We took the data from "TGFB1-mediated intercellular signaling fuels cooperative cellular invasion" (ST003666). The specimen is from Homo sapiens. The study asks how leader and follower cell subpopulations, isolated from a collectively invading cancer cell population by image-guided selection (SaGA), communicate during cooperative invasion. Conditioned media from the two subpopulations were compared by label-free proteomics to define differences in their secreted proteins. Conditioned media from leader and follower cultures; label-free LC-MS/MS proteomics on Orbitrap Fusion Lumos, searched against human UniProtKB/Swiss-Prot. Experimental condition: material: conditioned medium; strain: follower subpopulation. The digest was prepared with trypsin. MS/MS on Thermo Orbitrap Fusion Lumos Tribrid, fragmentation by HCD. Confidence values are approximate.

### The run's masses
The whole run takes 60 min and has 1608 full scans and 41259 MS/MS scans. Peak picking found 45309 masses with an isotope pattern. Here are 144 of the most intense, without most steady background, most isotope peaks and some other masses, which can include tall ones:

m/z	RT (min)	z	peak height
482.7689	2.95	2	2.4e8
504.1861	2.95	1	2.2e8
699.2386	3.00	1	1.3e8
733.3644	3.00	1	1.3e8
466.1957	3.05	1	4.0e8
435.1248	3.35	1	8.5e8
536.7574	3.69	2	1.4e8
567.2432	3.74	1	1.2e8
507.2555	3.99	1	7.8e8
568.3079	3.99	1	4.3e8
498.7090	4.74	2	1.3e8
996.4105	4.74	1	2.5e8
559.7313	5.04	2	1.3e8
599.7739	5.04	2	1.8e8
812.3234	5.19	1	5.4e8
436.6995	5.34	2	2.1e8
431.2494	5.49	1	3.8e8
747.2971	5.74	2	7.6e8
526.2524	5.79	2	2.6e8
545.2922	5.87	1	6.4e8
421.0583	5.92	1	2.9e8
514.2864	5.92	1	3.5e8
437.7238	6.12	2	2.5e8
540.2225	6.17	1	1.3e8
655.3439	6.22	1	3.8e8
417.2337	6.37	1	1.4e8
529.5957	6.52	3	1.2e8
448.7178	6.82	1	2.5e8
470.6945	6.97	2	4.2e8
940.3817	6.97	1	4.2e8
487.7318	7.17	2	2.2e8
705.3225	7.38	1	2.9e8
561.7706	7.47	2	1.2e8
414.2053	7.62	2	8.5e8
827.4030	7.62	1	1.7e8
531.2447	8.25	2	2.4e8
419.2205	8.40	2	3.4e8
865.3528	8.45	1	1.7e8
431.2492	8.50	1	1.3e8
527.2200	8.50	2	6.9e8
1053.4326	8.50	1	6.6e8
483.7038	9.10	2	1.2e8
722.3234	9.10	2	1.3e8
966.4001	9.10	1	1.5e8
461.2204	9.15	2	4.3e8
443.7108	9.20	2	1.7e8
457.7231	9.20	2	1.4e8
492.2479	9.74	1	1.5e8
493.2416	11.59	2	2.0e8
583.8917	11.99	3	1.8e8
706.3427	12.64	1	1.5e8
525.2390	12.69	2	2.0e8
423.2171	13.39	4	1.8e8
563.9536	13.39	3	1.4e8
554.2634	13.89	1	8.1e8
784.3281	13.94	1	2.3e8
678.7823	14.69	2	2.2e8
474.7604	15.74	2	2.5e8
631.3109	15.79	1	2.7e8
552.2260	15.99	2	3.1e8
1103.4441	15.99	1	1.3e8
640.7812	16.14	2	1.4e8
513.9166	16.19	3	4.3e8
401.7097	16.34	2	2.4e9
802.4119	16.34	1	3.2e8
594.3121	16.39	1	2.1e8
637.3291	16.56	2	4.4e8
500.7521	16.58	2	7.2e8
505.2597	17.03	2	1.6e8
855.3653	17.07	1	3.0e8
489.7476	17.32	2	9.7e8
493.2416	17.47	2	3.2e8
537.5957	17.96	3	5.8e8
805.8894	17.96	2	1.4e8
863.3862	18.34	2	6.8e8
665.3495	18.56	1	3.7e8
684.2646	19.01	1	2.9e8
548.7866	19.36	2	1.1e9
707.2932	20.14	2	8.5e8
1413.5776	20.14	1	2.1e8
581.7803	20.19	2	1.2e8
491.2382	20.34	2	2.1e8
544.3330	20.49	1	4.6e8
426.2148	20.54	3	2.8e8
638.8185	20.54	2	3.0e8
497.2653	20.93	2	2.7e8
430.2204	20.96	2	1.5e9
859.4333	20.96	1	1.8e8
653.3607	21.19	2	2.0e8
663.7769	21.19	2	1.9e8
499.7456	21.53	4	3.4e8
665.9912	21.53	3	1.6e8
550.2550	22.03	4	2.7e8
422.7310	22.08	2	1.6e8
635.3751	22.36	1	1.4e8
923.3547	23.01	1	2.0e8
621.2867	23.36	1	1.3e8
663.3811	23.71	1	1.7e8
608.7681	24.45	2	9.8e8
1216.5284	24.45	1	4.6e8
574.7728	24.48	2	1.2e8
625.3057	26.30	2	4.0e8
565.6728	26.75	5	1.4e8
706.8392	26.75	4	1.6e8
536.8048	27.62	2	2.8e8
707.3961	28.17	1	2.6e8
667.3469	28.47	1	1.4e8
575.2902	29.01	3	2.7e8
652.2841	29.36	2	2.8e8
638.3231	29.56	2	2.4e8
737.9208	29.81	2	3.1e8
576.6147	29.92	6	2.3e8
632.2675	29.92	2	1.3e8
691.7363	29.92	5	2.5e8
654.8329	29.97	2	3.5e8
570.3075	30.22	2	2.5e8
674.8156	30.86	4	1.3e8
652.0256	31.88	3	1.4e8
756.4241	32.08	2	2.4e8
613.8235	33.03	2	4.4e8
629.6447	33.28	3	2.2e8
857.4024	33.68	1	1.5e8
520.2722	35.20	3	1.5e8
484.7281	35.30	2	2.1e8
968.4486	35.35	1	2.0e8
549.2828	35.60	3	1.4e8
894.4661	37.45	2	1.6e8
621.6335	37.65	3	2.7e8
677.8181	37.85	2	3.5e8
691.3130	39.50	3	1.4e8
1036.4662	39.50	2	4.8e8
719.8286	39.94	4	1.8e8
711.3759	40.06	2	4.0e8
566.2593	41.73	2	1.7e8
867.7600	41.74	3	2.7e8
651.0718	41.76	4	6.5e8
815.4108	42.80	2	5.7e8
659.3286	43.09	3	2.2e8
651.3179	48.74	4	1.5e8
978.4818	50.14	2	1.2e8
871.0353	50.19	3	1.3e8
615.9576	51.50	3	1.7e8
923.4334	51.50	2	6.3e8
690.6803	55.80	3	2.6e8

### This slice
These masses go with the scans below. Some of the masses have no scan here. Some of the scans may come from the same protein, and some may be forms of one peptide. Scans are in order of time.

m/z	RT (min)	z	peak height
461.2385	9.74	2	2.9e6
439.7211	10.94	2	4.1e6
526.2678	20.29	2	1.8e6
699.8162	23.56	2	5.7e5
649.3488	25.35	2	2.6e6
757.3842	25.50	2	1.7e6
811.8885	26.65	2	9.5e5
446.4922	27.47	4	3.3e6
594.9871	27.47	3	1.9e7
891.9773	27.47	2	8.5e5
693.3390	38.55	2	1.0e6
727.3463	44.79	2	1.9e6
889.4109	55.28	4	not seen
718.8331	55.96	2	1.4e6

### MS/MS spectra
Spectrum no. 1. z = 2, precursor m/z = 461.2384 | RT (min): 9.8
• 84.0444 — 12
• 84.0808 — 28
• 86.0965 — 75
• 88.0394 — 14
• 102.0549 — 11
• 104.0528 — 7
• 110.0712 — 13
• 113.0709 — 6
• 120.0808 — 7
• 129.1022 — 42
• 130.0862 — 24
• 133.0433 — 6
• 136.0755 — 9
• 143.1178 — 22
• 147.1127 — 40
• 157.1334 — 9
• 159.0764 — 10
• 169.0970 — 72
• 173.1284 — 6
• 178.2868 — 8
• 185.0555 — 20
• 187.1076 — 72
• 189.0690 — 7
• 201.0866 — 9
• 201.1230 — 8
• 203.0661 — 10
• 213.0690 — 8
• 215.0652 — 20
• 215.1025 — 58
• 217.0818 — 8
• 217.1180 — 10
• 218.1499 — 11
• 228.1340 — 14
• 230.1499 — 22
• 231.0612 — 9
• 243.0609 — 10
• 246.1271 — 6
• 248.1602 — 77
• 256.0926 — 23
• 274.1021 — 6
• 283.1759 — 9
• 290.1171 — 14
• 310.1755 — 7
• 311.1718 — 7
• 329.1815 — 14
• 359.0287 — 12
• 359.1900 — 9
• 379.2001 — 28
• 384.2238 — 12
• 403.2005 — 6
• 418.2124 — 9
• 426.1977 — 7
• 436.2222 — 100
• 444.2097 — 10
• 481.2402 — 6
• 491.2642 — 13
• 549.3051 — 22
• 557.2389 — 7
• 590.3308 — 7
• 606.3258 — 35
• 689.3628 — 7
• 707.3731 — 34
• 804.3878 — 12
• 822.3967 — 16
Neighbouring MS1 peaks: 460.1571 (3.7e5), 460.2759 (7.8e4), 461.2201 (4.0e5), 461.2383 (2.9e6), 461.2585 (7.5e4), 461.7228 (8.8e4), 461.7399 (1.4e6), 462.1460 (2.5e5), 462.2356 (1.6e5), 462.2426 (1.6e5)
Candidate: VDTGIGMTK (confident, 99%)
Protein: Heat shock protein HSP 90-beta (HSP90AB1, P08238) (or a close relative)
Annotated peaks: 436.22 = y4+, 248.16 = y2+, 86.10 = immonium L/I, 187.11 = a2+, 215.10 = b2+, 129.10 = y1-H2O+, 147.11 = y1+, 606.33 = y6+, 707.37 = y7+, 84.08 = immonium K-NH3, 379.20 = y3+, 130.09 = y1-NH3+, 256.09 = internal DTG-H2O, 230.15 = y2-H2O+, 549.31 = y5+, 822.40 = y8+, 88.04 = immonium D, 290.12 = internal GMT, 228.13 = internal GIG, 329.18 = internal TGIG, 804.39 = y8-H2O+, 159.08 = internal TG, 418.21 = y4-H2O+, 217.08 = internal DT, 104.05 = immonium M, 189.07 = internal GM, 689.36 = y7-H2O+, 403.20 = internal IGMT, 274.10 = internal DTG

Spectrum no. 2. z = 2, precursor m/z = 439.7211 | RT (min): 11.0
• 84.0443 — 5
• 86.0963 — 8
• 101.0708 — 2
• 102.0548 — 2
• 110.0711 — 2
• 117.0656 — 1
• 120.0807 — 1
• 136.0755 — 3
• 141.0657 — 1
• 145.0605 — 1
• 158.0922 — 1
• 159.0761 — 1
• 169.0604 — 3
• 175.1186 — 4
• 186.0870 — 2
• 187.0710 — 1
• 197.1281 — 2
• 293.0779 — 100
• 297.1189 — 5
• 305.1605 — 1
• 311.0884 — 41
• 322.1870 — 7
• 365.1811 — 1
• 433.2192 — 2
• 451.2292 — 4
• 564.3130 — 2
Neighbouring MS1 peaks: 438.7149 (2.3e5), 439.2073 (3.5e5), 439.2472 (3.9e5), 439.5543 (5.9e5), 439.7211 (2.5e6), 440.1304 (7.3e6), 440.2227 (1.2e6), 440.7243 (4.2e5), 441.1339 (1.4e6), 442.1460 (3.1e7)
Candidate: EGQLEFR (confident, 99%)
Protein: Heat shock protein HSP 90-beta (HSP90AB1, P08238) (or a close relative)
Annotated peaks: 86.10 = immonium L/I, 322.19 = y2+, 84.04 = immonium E-H2O, 297.12 = b3-H2O+, 451.23 = y3+, 175.12 = y1+, 169.06 = b2-H2O+, 101.07 = immonium Q, 564.31 = y4+, 102.05 = a1+, 433.22 = y3-H2O+, 120.08 = immonium F, 159.08 = a2+, 305.16 = y2-NH3+, 158.09 = y1-NH3+, 187.07 = b2+

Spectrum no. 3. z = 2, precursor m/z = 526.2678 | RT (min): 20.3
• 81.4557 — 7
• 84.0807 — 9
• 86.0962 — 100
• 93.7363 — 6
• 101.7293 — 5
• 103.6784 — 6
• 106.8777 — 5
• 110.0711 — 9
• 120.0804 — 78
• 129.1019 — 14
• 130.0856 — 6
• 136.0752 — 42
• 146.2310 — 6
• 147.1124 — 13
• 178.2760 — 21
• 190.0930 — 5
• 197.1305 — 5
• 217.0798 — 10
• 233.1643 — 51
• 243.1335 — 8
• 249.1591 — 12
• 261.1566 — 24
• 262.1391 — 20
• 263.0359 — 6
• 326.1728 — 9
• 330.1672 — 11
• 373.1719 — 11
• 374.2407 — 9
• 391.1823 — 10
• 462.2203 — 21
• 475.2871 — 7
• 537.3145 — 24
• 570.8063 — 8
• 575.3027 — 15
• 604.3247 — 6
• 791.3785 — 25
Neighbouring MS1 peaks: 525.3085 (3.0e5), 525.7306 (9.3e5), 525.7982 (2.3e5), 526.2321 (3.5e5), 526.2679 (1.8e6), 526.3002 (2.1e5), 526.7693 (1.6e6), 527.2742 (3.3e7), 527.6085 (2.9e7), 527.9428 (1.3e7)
Candidate: LFSELAEDK (confident, 99%)
Protein: Heat shock protein HSP 90-beta (HSP90AB1, P08238)
Annotated peaks: 86.10 = immonium L/I, 120.08 = immonium F, 233.16 = a2+, 791.38 = y7+, 261.16 = b2+, 462.22 = y4+, 262.14 = y2+, 575.30 = y5+, 129.10 = y1-H2O+, 147.11 = y1+, 330.17 = internal SEL, 373.17 = y3-H2O+, 391.18 = y3+, 217.08 = internal SE, 84.08 = immonium K-NH3, 243.13 = internal EL, 130.09 = y1-NH3+

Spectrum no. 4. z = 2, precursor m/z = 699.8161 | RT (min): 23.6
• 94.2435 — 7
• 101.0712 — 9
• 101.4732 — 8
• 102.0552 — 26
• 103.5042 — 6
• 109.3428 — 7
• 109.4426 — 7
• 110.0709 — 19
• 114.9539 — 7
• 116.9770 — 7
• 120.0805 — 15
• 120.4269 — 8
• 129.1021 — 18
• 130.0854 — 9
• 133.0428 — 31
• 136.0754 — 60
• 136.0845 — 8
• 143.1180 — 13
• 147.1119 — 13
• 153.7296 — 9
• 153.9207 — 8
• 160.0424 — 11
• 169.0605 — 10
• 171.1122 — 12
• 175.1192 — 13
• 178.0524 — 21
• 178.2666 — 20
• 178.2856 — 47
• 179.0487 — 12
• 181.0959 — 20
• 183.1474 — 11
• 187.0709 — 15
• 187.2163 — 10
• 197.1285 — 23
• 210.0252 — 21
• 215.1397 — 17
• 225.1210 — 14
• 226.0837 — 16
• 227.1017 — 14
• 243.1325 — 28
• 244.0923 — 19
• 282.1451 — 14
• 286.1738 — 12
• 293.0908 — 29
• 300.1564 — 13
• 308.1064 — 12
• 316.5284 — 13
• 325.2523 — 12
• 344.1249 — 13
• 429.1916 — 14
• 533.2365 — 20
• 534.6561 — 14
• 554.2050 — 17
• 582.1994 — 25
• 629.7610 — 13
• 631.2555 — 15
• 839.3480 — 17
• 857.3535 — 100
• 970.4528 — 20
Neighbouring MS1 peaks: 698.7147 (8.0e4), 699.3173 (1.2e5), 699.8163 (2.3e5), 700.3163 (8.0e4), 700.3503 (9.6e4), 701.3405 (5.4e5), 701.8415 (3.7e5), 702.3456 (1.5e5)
Candidate: EGLELPED(-h2o)EEEK (tentative, 50%) or EGLELPEDE(-h2o)EEK (doubtful, 10%) or EGLELPEDEE(-h2o)EK (doubtful, 10%) or EGLELPEDEEE(-h2o)K (doubtful, 10%)
Too few site-determining ions to place the modification firmly.
Protein: Heat shock protein HSP 90-beta (HSP90AB1, P08238) (or a close relative)
Annotated peaks, taking the likeliest candidate: 857.35 = y7+, 102.06 = a1+, 582.20 = internal PED(-h2o)EE, 970.45 = y8+, 129.10 = y1-H2O+, 839.35 = y7-H2O+, 187.07 = b2+, 631.26 = y5+, 429.19 = b4+, 282.15 = b3-H2O+, 300.16 = b3+, 147.11 = y1+, 169.06 = b2-H2O+, 130.09 = y1-NH3+

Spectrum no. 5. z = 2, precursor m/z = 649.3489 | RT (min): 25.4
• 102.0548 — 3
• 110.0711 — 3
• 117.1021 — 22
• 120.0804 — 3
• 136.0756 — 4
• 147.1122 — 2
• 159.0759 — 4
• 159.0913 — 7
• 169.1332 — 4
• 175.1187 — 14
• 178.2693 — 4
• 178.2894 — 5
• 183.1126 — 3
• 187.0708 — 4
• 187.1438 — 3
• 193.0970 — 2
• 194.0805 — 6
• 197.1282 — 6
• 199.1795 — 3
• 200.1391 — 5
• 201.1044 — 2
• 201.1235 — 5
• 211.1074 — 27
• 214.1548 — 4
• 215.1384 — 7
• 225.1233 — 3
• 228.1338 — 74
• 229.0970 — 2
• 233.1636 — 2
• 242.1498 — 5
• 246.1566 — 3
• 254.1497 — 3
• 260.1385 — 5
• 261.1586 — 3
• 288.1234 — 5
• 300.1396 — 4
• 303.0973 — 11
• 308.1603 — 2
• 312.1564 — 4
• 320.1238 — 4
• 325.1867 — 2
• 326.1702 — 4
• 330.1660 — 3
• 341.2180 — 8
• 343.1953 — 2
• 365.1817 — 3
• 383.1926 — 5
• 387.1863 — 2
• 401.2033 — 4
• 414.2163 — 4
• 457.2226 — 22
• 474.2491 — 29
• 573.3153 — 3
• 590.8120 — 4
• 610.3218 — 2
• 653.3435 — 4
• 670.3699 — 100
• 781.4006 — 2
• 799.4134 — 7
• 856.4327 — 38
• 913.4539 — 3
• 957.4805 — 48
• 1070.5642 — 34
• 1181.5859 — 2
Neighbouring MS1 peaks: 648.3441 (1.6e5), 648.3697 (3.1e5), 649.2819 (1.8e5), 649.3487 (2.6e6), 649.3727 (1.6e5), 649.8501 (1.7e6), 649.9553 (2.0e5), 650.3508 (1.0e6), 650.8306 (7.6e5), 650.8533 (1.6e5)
Candidate: VQLTGEPVPMAR (confident, 99%)
Protein: Poliovirus receptor (PVR, P15151)
Annotated peaks: 670.37 = y6+, 228.13 = b2+, 957.48 = y9+, 856.43 = y8+, 1070.56 = y10+, 474.25 = y4+, 211.11 = b2-NH3+, 457.22 = y4-NH3+, 175.12 = y1+, 341.22 = b3+, 215.14 = internal LT, 799.41 = y7+, 197.13 = internal PV, 200.14 = a2+, 242.15 = internal QL, 383.19 = internal GEPV, 326.17 = internal EPV, 214.15 = internal QL-CO, 187.07 = internal GE, 653.34 = y6-NH3+, 169.13 = internal PV-CO, 401.20 = internal LTGE, 590.81 = y11-H2O++, 300.14 = internal PMA, 159.08 = internal TG, 187.14 = internal LT-CO, 246.16 = y2+, 102.05 = immonium E, 573.32 = y5+, 781.40 = y7-H2O+, 610.32 = b6-H2O+, 343.20 = internal QLT, 308.16 = internal EPV-H2O, 325.19 = internal QLT-H2O, 1181.59 = y11-NH3+

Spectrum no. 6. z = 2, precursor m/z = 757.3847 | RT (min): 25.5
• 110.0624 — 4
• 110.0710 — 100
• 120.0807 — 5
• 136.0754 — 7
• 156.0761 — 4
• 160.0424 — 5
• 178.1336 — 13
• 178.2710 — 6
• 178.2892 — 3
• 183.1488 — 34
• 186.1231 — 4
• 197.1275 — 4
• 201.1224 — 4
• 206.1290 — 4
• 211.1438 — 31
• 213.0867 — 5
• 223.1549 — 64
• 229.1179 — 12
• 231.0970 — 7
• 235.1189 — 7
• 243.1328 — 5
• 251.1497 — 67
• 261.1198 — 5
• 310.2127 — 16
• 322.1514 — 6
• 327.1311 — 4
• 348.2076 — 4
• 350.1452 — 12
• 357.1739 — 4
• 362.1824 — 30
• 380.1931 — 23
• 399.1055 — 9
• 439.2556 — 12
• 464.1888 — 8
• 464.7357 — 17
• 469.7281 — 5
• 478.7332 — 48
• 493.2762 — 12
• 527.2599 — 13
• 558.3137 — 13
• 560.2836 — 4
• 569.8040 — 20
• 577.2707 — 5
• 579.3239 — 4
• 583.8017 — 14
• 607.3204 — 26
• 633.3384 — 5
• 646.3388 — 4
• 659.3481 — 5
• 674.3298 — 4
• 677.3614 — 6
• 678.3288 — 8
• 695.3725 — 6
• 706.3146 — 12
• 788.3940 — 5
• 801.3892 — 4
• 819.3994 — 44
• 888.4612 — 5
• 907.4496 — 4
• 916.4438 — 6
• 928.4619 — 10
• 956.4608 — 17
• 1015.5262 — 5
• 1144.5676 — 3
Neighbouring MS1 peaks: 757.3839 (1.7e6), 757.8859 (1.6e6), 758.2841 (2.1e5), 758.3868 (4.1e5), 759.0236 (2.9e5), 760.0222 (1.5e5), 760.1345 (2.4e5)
Candidate: HLEINPDHPIVET (confident, 99%)
Protein: Heat shock protein HSP 90-beta (HSP90AB1, P08238)
Annotated peaks: 110.07 = immonium H, 251.15 = b2+, 223.15 = a2+, 478.73 = b8++, 819.40 = b7+, 183.15 = internal PI-CO, 211.14 = internal PI, 362.18 = b3-H2O+, 607.32 = b5+, 380.19 = b3+, 956.46 = b8+, 310.21 = internal PIV, 583.80 = b10++, 527.26 = b9++, 558.31 = y5+, 350.15 = internal PDH, 229.12 = internal VE, 493.28 = b4+, 439.26 = internal PIVE, 928.46 = a8+, 464.19 = internal NPDH, 235.12 = internal HP, 231.10 = y2-H2O+, 695.37 = y6+, 677.36 = y6-H2O+, 213.09 = internal PD, 469.73 = b8-H2O++, 633.34 = b11++, 243.13 = internal LE, 659.35 = internal PDHPIV, 201.12 = internal VE-CO, 907.45 = y8+, 560.28 = internal PDHPI, 801.39 = b7-H2O+, 579.32 = a5+, 327.13 = internal NPD

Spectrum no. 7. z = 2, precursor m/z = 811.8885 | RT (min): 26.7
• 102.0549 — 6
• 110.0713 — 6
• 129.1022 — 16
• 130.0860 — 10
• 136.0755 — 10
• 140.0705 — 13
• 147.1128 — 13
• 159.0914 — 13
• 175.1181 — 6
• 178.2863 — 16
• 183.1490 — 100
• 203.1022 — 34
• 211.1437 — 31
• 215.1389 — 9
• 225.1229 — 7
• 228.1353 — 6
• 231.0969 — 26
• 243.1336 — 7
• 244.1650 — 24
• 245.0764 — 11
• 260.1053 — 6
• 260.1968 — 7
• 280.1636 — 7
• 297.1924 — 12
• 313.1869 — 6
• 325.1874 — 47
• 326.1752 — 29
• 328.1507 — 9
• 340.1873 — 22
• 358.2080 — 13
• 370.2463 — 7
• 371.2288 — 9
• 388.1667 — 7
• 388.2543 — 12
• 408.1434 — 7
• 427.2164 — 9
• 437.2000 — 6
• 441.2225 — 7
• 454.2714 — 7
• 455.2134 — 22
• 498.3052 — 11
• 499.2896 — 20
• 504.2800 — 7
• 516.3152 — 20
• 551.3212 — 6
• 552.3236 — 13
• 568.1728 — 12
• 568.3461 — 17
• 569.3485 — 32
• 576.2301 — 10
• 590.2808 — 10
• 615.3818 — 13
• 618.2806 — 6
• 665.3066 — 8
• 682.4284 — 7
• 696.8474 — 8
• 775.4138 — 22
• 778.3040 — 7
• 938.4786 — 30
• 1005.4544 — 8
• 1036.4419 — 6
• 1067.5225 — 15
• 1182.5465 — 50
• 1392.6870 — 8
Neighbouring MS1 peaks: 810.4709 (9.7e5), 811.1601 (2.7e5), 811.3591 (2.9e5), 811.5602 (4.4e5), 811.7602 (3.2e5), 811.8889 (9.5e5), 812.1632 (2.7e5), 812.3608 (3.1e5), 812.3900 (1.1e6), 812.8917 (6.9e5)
Candidate: TEPIDEYC(cam)VQQLK (confident, 99%)
Protein: Heat shock protein HSP 90-beta (HSP90AB1, P08238) (or a close relative)
Annotated peaks: 1182.55 = y9+, 203.10 = a2+, 938.48 = y7+, 231.10 = b2+, 455.21 = internal EPID, 775.41 = y6+, 340.19 = internal EPI, 499.29 = y4-NH3+, 516.32 = y4+, 129.10 = y1-H2O+, 1067.52 = y8+, 615.38 = y5+, 147.11 = y1+, 388.25 = y3+, 568.17 = internal DEYC(cam), 498.31 = y4-H2O+, 136.08 = immonium Y, 130.09 = y1-NH3+, 371.23 = y3-NH3+, 328.15 = b3+, 1392.69 = y11+, 696.85 = y11++, 408.14 = internal DEY, 388.17 = internal C(cam)VQ, 778.30 = internal PIDEYC(cam), 260.20 = y2+, 370.25 = y3-H2O+, 102.05 = immonium E, 618.28 = internal PIDEY

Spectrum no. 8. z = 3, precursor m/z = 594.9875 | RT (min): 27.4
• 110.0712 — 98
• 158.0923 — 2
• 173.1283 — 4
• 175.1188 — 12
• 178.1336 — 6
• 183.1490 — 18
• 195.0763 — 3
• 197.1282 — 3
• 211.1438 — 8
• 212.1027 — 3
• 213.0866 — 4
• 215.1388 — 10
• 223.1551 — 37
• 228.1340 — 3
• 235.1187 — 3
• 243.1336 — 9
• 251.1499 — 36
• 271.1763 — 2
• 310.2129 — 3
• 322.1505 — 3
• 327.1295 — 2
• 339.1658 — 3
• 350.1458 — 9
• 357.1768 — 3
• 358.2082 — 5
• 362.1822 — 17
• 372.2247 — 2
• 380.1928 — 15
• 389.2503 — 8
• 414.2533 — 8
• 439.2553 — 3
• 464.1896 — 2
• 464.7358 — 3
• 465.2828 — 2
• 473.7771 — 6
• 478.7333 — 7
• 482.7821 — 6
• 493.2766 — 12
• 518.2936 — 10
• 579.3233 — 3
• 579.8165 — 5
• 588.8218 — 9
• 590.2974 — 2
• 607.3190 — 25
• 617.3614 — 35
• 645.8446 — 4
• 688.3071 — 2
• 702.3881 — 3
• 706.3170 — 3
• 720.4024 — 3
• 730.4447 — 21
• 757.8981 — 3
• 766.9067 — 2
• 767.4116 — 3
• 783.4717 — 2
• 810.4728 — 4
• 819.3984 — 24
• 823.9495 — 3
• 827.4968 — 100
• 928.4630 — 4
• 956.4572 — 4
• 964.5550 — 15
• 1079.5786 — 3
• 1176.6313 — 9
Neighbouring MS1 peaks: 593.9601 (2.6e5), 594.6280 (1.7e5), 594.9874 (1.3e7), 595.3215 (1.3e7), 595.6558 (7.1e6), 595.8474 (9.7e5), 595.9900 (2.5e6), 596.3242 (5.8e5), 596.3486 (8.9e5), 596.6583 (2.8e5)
Against scan 6, this peptide measures about 269.19 Da heavier. The peaks in common include that scan's b2+, b3+, b4+, b5+, b7+, b8+ and b8++. Shifted by that mass: that scan's y5+ to 827.50 (y7+ here), y6+ to 964.56 (y8+ here), y8+ to 1176.63 (y10+ here).
Candidate: HLEINPDHPIVETLR (confident, 99%)
Protein: Heat shock protein HSP 90-beta (HSP90AB1, P08238)
Annotated peaks: 827.50 = y7+, 110.07 = immonium H, 223.16 = a2+, 251.15 = b2+, 617.36 = y5+, 607.32 = b5+, 819.40 = b7+, 730.44 = y6+, 183.15 = internal PI-CO, 362.18 = b3-H2O+, 964.56 = y8+, 380.19 = b3+, 175.12 = y1+, 493.28 = b4+, 215.14 = internal TL, 518.29 = y4+, 243.13 = internal LE, 1176.63 = y10+, 350.15 = internal PDH, 588.82 = y10++, 211.14 = internal PI, 389.25 = y3+, 414.25 = y7++, 478.73 = b8++, 473.78 = y8-H2O++, 482.78 = y8++, 579.82 = y10-H2O++, 213.09 = internal PD, 810.47 = y7-NH3+, 645.84 = y11++, 928.46 = a8+, 956.46 = b8+, 757.90 = y13-H2O++, 310.21 = internal PIV, 339.17 = internal EIN-H2O, 212.10 = internal NP, 235.12 = internal HP, 197.13 = internal TL-H2O, 357.18 = internal EIN, 579.32 = a5+, 439.26 = internal PIVE, 228.13 = internal IN, 1079.58 = y9+, 702.39 = y12++, 767.41 = y13++ isotope, 766.91 = y13++, 465.28 = a4+, 327.13 = internal NPD, 464.19 = internal NPDH, 158.09 = y1-NH3+, 372.22 = y3-NH3+, 271.18 = y2-NH3+, 590.30 = b5-NH3+

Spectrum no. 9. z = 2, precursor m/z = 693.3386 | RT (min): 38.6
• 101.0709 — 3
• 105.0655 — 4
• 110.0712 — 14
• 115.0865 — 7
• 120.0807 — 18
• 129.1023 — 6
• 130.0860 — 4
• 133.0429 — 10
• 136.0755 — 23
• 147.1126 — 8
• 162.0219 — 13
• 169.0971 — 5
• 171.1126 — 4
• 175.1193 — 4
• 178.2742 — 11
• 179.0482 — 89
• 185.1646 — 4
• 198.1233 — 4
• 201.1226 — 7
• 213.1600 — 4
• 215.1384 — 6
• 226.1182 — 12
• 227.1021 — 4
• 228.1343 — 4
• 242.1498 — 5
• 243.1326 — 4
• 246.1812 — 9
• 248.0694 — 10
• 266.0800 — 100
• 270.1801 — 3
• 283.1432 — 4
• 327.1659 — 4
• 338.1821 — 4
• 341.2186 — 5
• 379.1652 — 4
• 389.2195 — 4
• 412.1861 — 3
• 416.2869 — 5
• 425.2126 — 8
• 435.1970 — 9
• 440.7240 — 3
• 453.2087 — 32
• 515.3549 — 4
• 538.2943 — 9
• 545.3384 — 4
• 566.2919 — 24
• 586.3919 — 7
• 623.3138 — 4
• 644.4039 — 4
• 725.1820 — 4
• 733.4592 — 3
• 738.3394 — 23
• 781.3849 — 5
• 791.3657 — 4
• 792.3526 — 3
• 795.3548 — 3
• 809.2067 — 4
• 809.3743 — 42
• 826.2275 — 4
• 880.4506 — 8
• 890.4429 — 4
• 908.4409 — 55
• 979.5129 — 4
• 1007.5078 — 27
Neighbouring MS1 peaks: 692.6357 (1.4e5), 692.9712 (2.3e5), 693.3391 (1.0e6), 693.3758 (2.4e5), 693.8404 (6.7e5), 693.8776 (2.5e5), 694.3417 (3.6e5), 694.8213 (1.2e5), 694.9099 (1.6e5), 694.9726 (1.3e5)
Candidate: DLSHIGDAVVISC(cam) (confident, 99%)
Protein: Proliferating cell nuclear antigen (PCNA, P12004)
Annotated peaks: 266.08 = y2+, 179.05 = y1+, 908.44 = b9+, 809.37 = b8+, 453.21 = b4+, 1007.51 = b10+, 566.29 = b5+, 738.34 = b7+, 110.07 = immonium H, 133.04 = immonium C(cam), 248.07 = y2-H2O+, 435.20 = b4-H2O+, 538.29 = a5+, 425.21 = a4+, 880.45 = a9+, 201.12 = a2+, 781.38 = a8+, 379.17 = y3+, 171.11 = internal IG, 185.16 = internal VI-CO, 338.18 = internal LSH, 791.37 = b8-H2O+, 979.51 = a10+, 890.44 = b9-H2O+, 213.16 = internal VI, 623.31 = b6+, 270.18 = internal AVV

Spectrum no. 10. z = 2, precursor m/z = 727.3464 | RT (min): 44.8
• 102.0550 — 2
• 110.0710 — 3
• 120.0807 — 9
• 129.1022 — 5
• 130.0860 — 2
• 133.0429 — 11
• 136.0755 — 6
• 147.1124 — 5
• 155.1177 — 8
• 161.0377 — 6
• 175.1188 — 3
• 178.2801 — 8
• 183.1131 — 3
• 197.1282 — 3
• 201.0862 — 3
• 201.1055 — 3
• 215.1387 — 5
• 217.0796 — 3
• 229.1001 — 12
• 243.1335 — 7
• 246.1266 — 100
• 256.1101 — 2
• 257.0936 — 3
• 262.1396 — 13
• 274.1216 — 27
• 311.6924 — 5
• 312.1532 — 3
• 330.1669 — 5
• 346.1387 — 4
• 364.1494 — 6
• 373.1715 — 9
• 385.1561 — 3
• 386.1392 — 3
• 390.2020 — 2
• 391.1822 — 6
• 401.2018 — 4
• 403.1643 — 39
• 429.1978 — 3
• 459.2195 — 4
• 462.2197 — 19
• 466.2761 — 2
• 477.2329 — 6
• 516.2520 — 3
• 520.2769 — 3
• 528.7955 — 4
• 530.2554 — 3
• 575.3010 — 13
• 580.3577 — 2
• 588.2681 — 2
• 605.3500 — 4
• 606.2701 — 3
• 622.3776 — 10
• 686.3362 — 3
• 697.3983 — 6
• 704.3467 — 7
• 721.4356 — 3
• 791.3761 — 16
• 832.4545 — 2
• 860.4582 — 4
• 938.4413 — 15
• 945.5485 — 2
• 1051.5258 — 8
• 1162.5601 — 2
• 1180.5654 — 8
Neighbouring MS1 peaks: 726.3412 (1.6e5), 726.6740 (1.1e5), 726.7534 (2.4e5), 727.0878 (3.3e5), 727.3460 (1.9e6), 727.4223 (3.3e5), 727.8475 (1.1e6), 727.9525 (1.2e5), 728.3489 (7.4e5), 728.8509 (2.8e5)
Relative to scan 3, this peptide measures about 402.16 Da heavier. Shared peaks include that scan's y1+, y2+, y3+, y4+, y5+ and y7+.
Candidate: C(cam)LELFSELAEDK (confident, 99%)
Protein: Heat shock protein HSP 90-beta (HSP90AB1, P08238)
Annotated peaks: 246.13 = a2+, 403.16 = b3+, 274.12 = b2+, 462.22 = y4+, 791.38 = y7+, 938.44 = y8+, 575.30 = y5+, 262.14 = y2+, 133.04 = a1+, 120.08 = immonium F, 373.17 = y3-H2O+, 1180.57 = y10+, 1051.53 = y9+, 704.35 = y6+, 243.13 = internal LE, 391.18 = y3+, 477.23 = internal ELFS, 364.15 = internal FSE, 330.17 = internal SEL, 147.11 = y1+, 129.10 = y1-H2O+, 215.14 = internal LE-CO, 401.20 = internal SELA, 346.14 = internal FSE-H2O, 312.15 = internal SEL-H2O, 385.16 = b3-H2O+, 217.08 = internal SE, 429.20 = internal LAED, 201.09 = internal AE, 516.25 = b4+, 686.34 = y6-H2O+, 130.09 = y1-NH3+, 390.20 = internal ELF, 102.06 = immonium E, 1162.56 = y10-H2O+, 256.11 = b2-H2O+

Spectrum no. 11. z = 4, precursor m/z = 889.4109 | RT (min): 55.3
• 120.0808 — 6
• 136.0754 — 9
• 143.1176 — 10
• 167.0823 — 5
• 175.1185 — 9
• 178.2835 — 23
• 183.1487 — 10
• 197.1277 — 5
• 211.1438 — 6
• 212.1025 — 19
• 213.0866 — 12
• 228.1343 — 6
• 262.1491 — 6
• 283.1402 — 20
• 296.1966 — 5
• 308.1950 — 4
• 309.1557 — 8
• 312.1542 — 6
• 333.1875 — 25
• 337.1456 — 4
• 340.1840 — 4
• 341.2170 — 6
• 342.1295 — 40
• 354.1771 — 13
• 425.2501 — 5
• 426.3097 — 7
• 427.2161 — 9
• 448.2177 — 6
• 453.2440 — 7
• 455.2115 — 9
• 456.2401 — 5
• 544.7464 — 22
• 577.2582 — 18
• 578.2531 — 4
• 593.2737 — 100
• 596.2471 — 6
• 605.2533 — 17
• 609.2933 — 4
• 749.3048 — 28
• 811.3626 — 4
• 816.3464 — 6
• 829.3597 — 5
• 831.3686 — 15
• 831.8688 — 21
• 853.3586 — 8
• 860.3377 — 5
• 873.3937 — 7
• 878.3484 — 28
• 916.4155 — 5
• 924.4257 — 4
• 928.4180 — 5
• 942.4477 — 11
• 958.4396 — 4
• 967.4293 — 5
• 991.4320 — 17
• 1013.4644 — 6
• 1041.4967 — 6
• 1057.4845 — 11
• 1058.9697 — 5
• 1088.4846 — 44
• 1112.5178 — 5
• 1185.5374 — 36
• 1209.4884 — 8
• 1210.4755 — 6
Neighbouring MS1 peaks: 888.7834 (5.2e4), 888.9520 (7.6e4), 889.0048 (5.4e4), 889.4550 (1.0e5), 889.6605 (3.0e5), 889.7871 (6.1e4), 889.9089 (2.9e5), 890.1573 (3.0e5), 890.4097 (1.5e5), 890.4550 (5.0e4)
Candidate: LGLGIDEDEVAAEEPNAAVPDEIPPLEGDEDASR and a sodium ion in place of a proton (+21.982 Da), position not fixed by the fragments (tentative, 40%)
Protein: Heat shock protein HSP 90-beta (HSP90AB1, P08238), if the peptide is right
Annotated peaks: 593.27 = y11++, 1088.48 = y10+, 1185.54 = y11+, 878.35 = y8+, 749.30 = y7+, 333.19 = y3+, 544.75 = y10++, 831.87 = y15++ isotope, 283.14 = internal PNA, 212.10 = internal PN, 577.26 = y5+, 991.43 = y9+, 831.37 = y15++, 354.18 = internal PNAA, 1057.48 = y20++, 942.45 = b9+, 143.12 = a2+, 183.15 = internal IP-CO, 175.12 = y1+, 453.24 = internal PNAAV, 448.22 = y4+, 262.15 = y2+, 228.13 = internal GLG, 341.22 = b4+, 211.14 = internal IP, 1041.50 = b10+, 860.34 = y8-H2O+, 916.42 = y17++, 197.13 = internal VP, 308.20 = internal IPP, 924.43 = b9-H2O+, 340.18 = internal EIP

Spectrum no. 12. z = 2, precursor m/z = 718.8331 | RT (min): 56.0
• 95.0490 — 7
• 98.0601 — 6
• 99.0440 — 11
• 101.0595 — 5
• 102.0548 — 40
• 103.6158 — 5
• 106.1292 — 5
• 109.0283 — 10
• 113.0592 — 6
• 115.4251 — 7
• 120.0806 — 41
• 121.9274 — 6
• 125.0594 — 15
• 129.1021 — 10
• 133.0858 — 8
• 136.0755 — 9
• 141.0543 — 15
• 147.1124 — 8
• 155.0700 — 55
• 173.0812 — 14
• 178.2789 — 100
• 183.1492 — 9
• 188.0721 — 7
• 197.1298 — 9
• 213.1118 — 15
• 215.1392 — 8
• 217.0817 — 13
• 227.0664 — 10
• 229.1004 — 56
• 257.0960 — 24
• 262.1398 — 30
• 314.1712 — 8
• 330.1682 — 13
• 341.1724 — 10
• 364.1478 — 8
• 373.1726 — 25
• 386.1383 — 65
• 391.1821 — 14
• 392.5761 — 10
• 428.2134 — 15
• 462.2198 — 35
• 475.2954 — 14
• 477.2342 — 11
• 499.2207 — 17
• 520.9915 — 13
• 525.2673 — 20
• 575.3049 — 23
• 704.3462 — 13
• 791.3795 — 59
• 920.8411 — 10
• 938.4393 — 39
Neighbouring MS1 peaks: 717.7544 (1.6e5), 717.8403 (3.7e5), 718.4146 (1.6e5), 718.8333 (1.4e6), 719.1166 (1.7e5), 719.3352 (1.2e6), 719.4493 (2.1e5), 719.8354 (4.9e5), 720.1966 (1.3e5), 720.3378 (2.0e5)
Compared with scan 10, the neutral mass is about 17.03 Da lighter. The peaks in common include that scan's y1+, y2+, y3+, y4+, y5+, y6+, y7+ and y8+. Moved by the same mass: scan 10's b2+ to 257.10, b3+ to 386.14, b4+ to 499.22.
Candidate: C(pyrocam)LELFSELAEDK (leaning, 75%)
Protein: Heat shock protein HSP 90-beta (HSP90AB1, P08238), if the peptide is right
Annotated peaks: 386.14 = b3+, 791.38 = y7+, 229.10 = a2+, 120.08 = immonium F, 102.05 = immonium E, 938.44 = y8+, 462.22 = y4+, 262.14 = y2+, 373.17 = y3-H2O+, 257.10 = b2+, 575.30 = y5+, 499.22 = b4+, 391.18 = y3+, 704.35 = y6+, 330.17 = internal SEL, 217.08 = internal SE, 477.23 = internal ELFS, 129.10 = y1-H2O+, 364.15 = internal FSE, 314.17 = internal ELA, 147.11 = y1+

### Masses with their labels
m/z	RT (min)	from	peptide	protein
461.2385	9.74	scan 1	VDTGIGMTK	HSP90AB1 (or a close relative)
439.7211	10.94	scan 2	EGQLEFR	HSP90AB1 (or a close relative)
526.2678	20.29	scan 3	LFSELAEDK	HSP90AB1
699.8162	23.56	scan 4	EGLELPED(-h2o)EEEK (site uncertain)	HSP90AB1 (or a close relative)
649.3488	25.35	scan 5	VQLTGEPVPMAR	PVR
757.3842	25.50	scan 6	HLEINPDHPIVET	HSP90AB1
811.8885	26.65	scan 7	TEPIDEYC(cam)VQQLK	HSP90AB1 (or a close relative)
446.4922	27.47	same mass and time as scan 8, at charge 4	HLEINPDHPIVETLR	HSP90AB1
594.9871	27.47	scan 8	HLEINPDHPIVETLR	HSP90AB1
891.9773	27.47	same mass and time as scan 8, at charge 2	HLEINPDHPIVETLR	HSP90AB1
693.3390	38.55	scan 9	DLSHIGDAVVISC(cam)	PCNA
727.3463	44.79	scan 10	C(cam)LELFSELAEDK	HSP90AB1
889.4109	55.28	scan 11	LGLGIDEDEVAAEEPNAAVPDEIPPLEGDEDASR plus a sodium ion in place of a proton (+21.982 Da), site not determined (only a guess)	HSP90AB1, if the peptide is right
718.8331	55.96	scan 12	C(pyrocam)LELFSELAEDK (uncertain)	HSP90AB1, if the peptide is right

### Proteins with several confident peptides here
- Scans 1, 2, 3, 4, 6, 7, 8 and 10: 8 peptides of Heat shock protein HSP 90-beta (HSP90AB1, P08238). These scans cover residues 87-95, 324-330, 412-423, 514-526, 539-550 and 625-639 of its 724 residues. 4 of the peptides could also come from a close relative. Scans 11 and 12 may belong here too.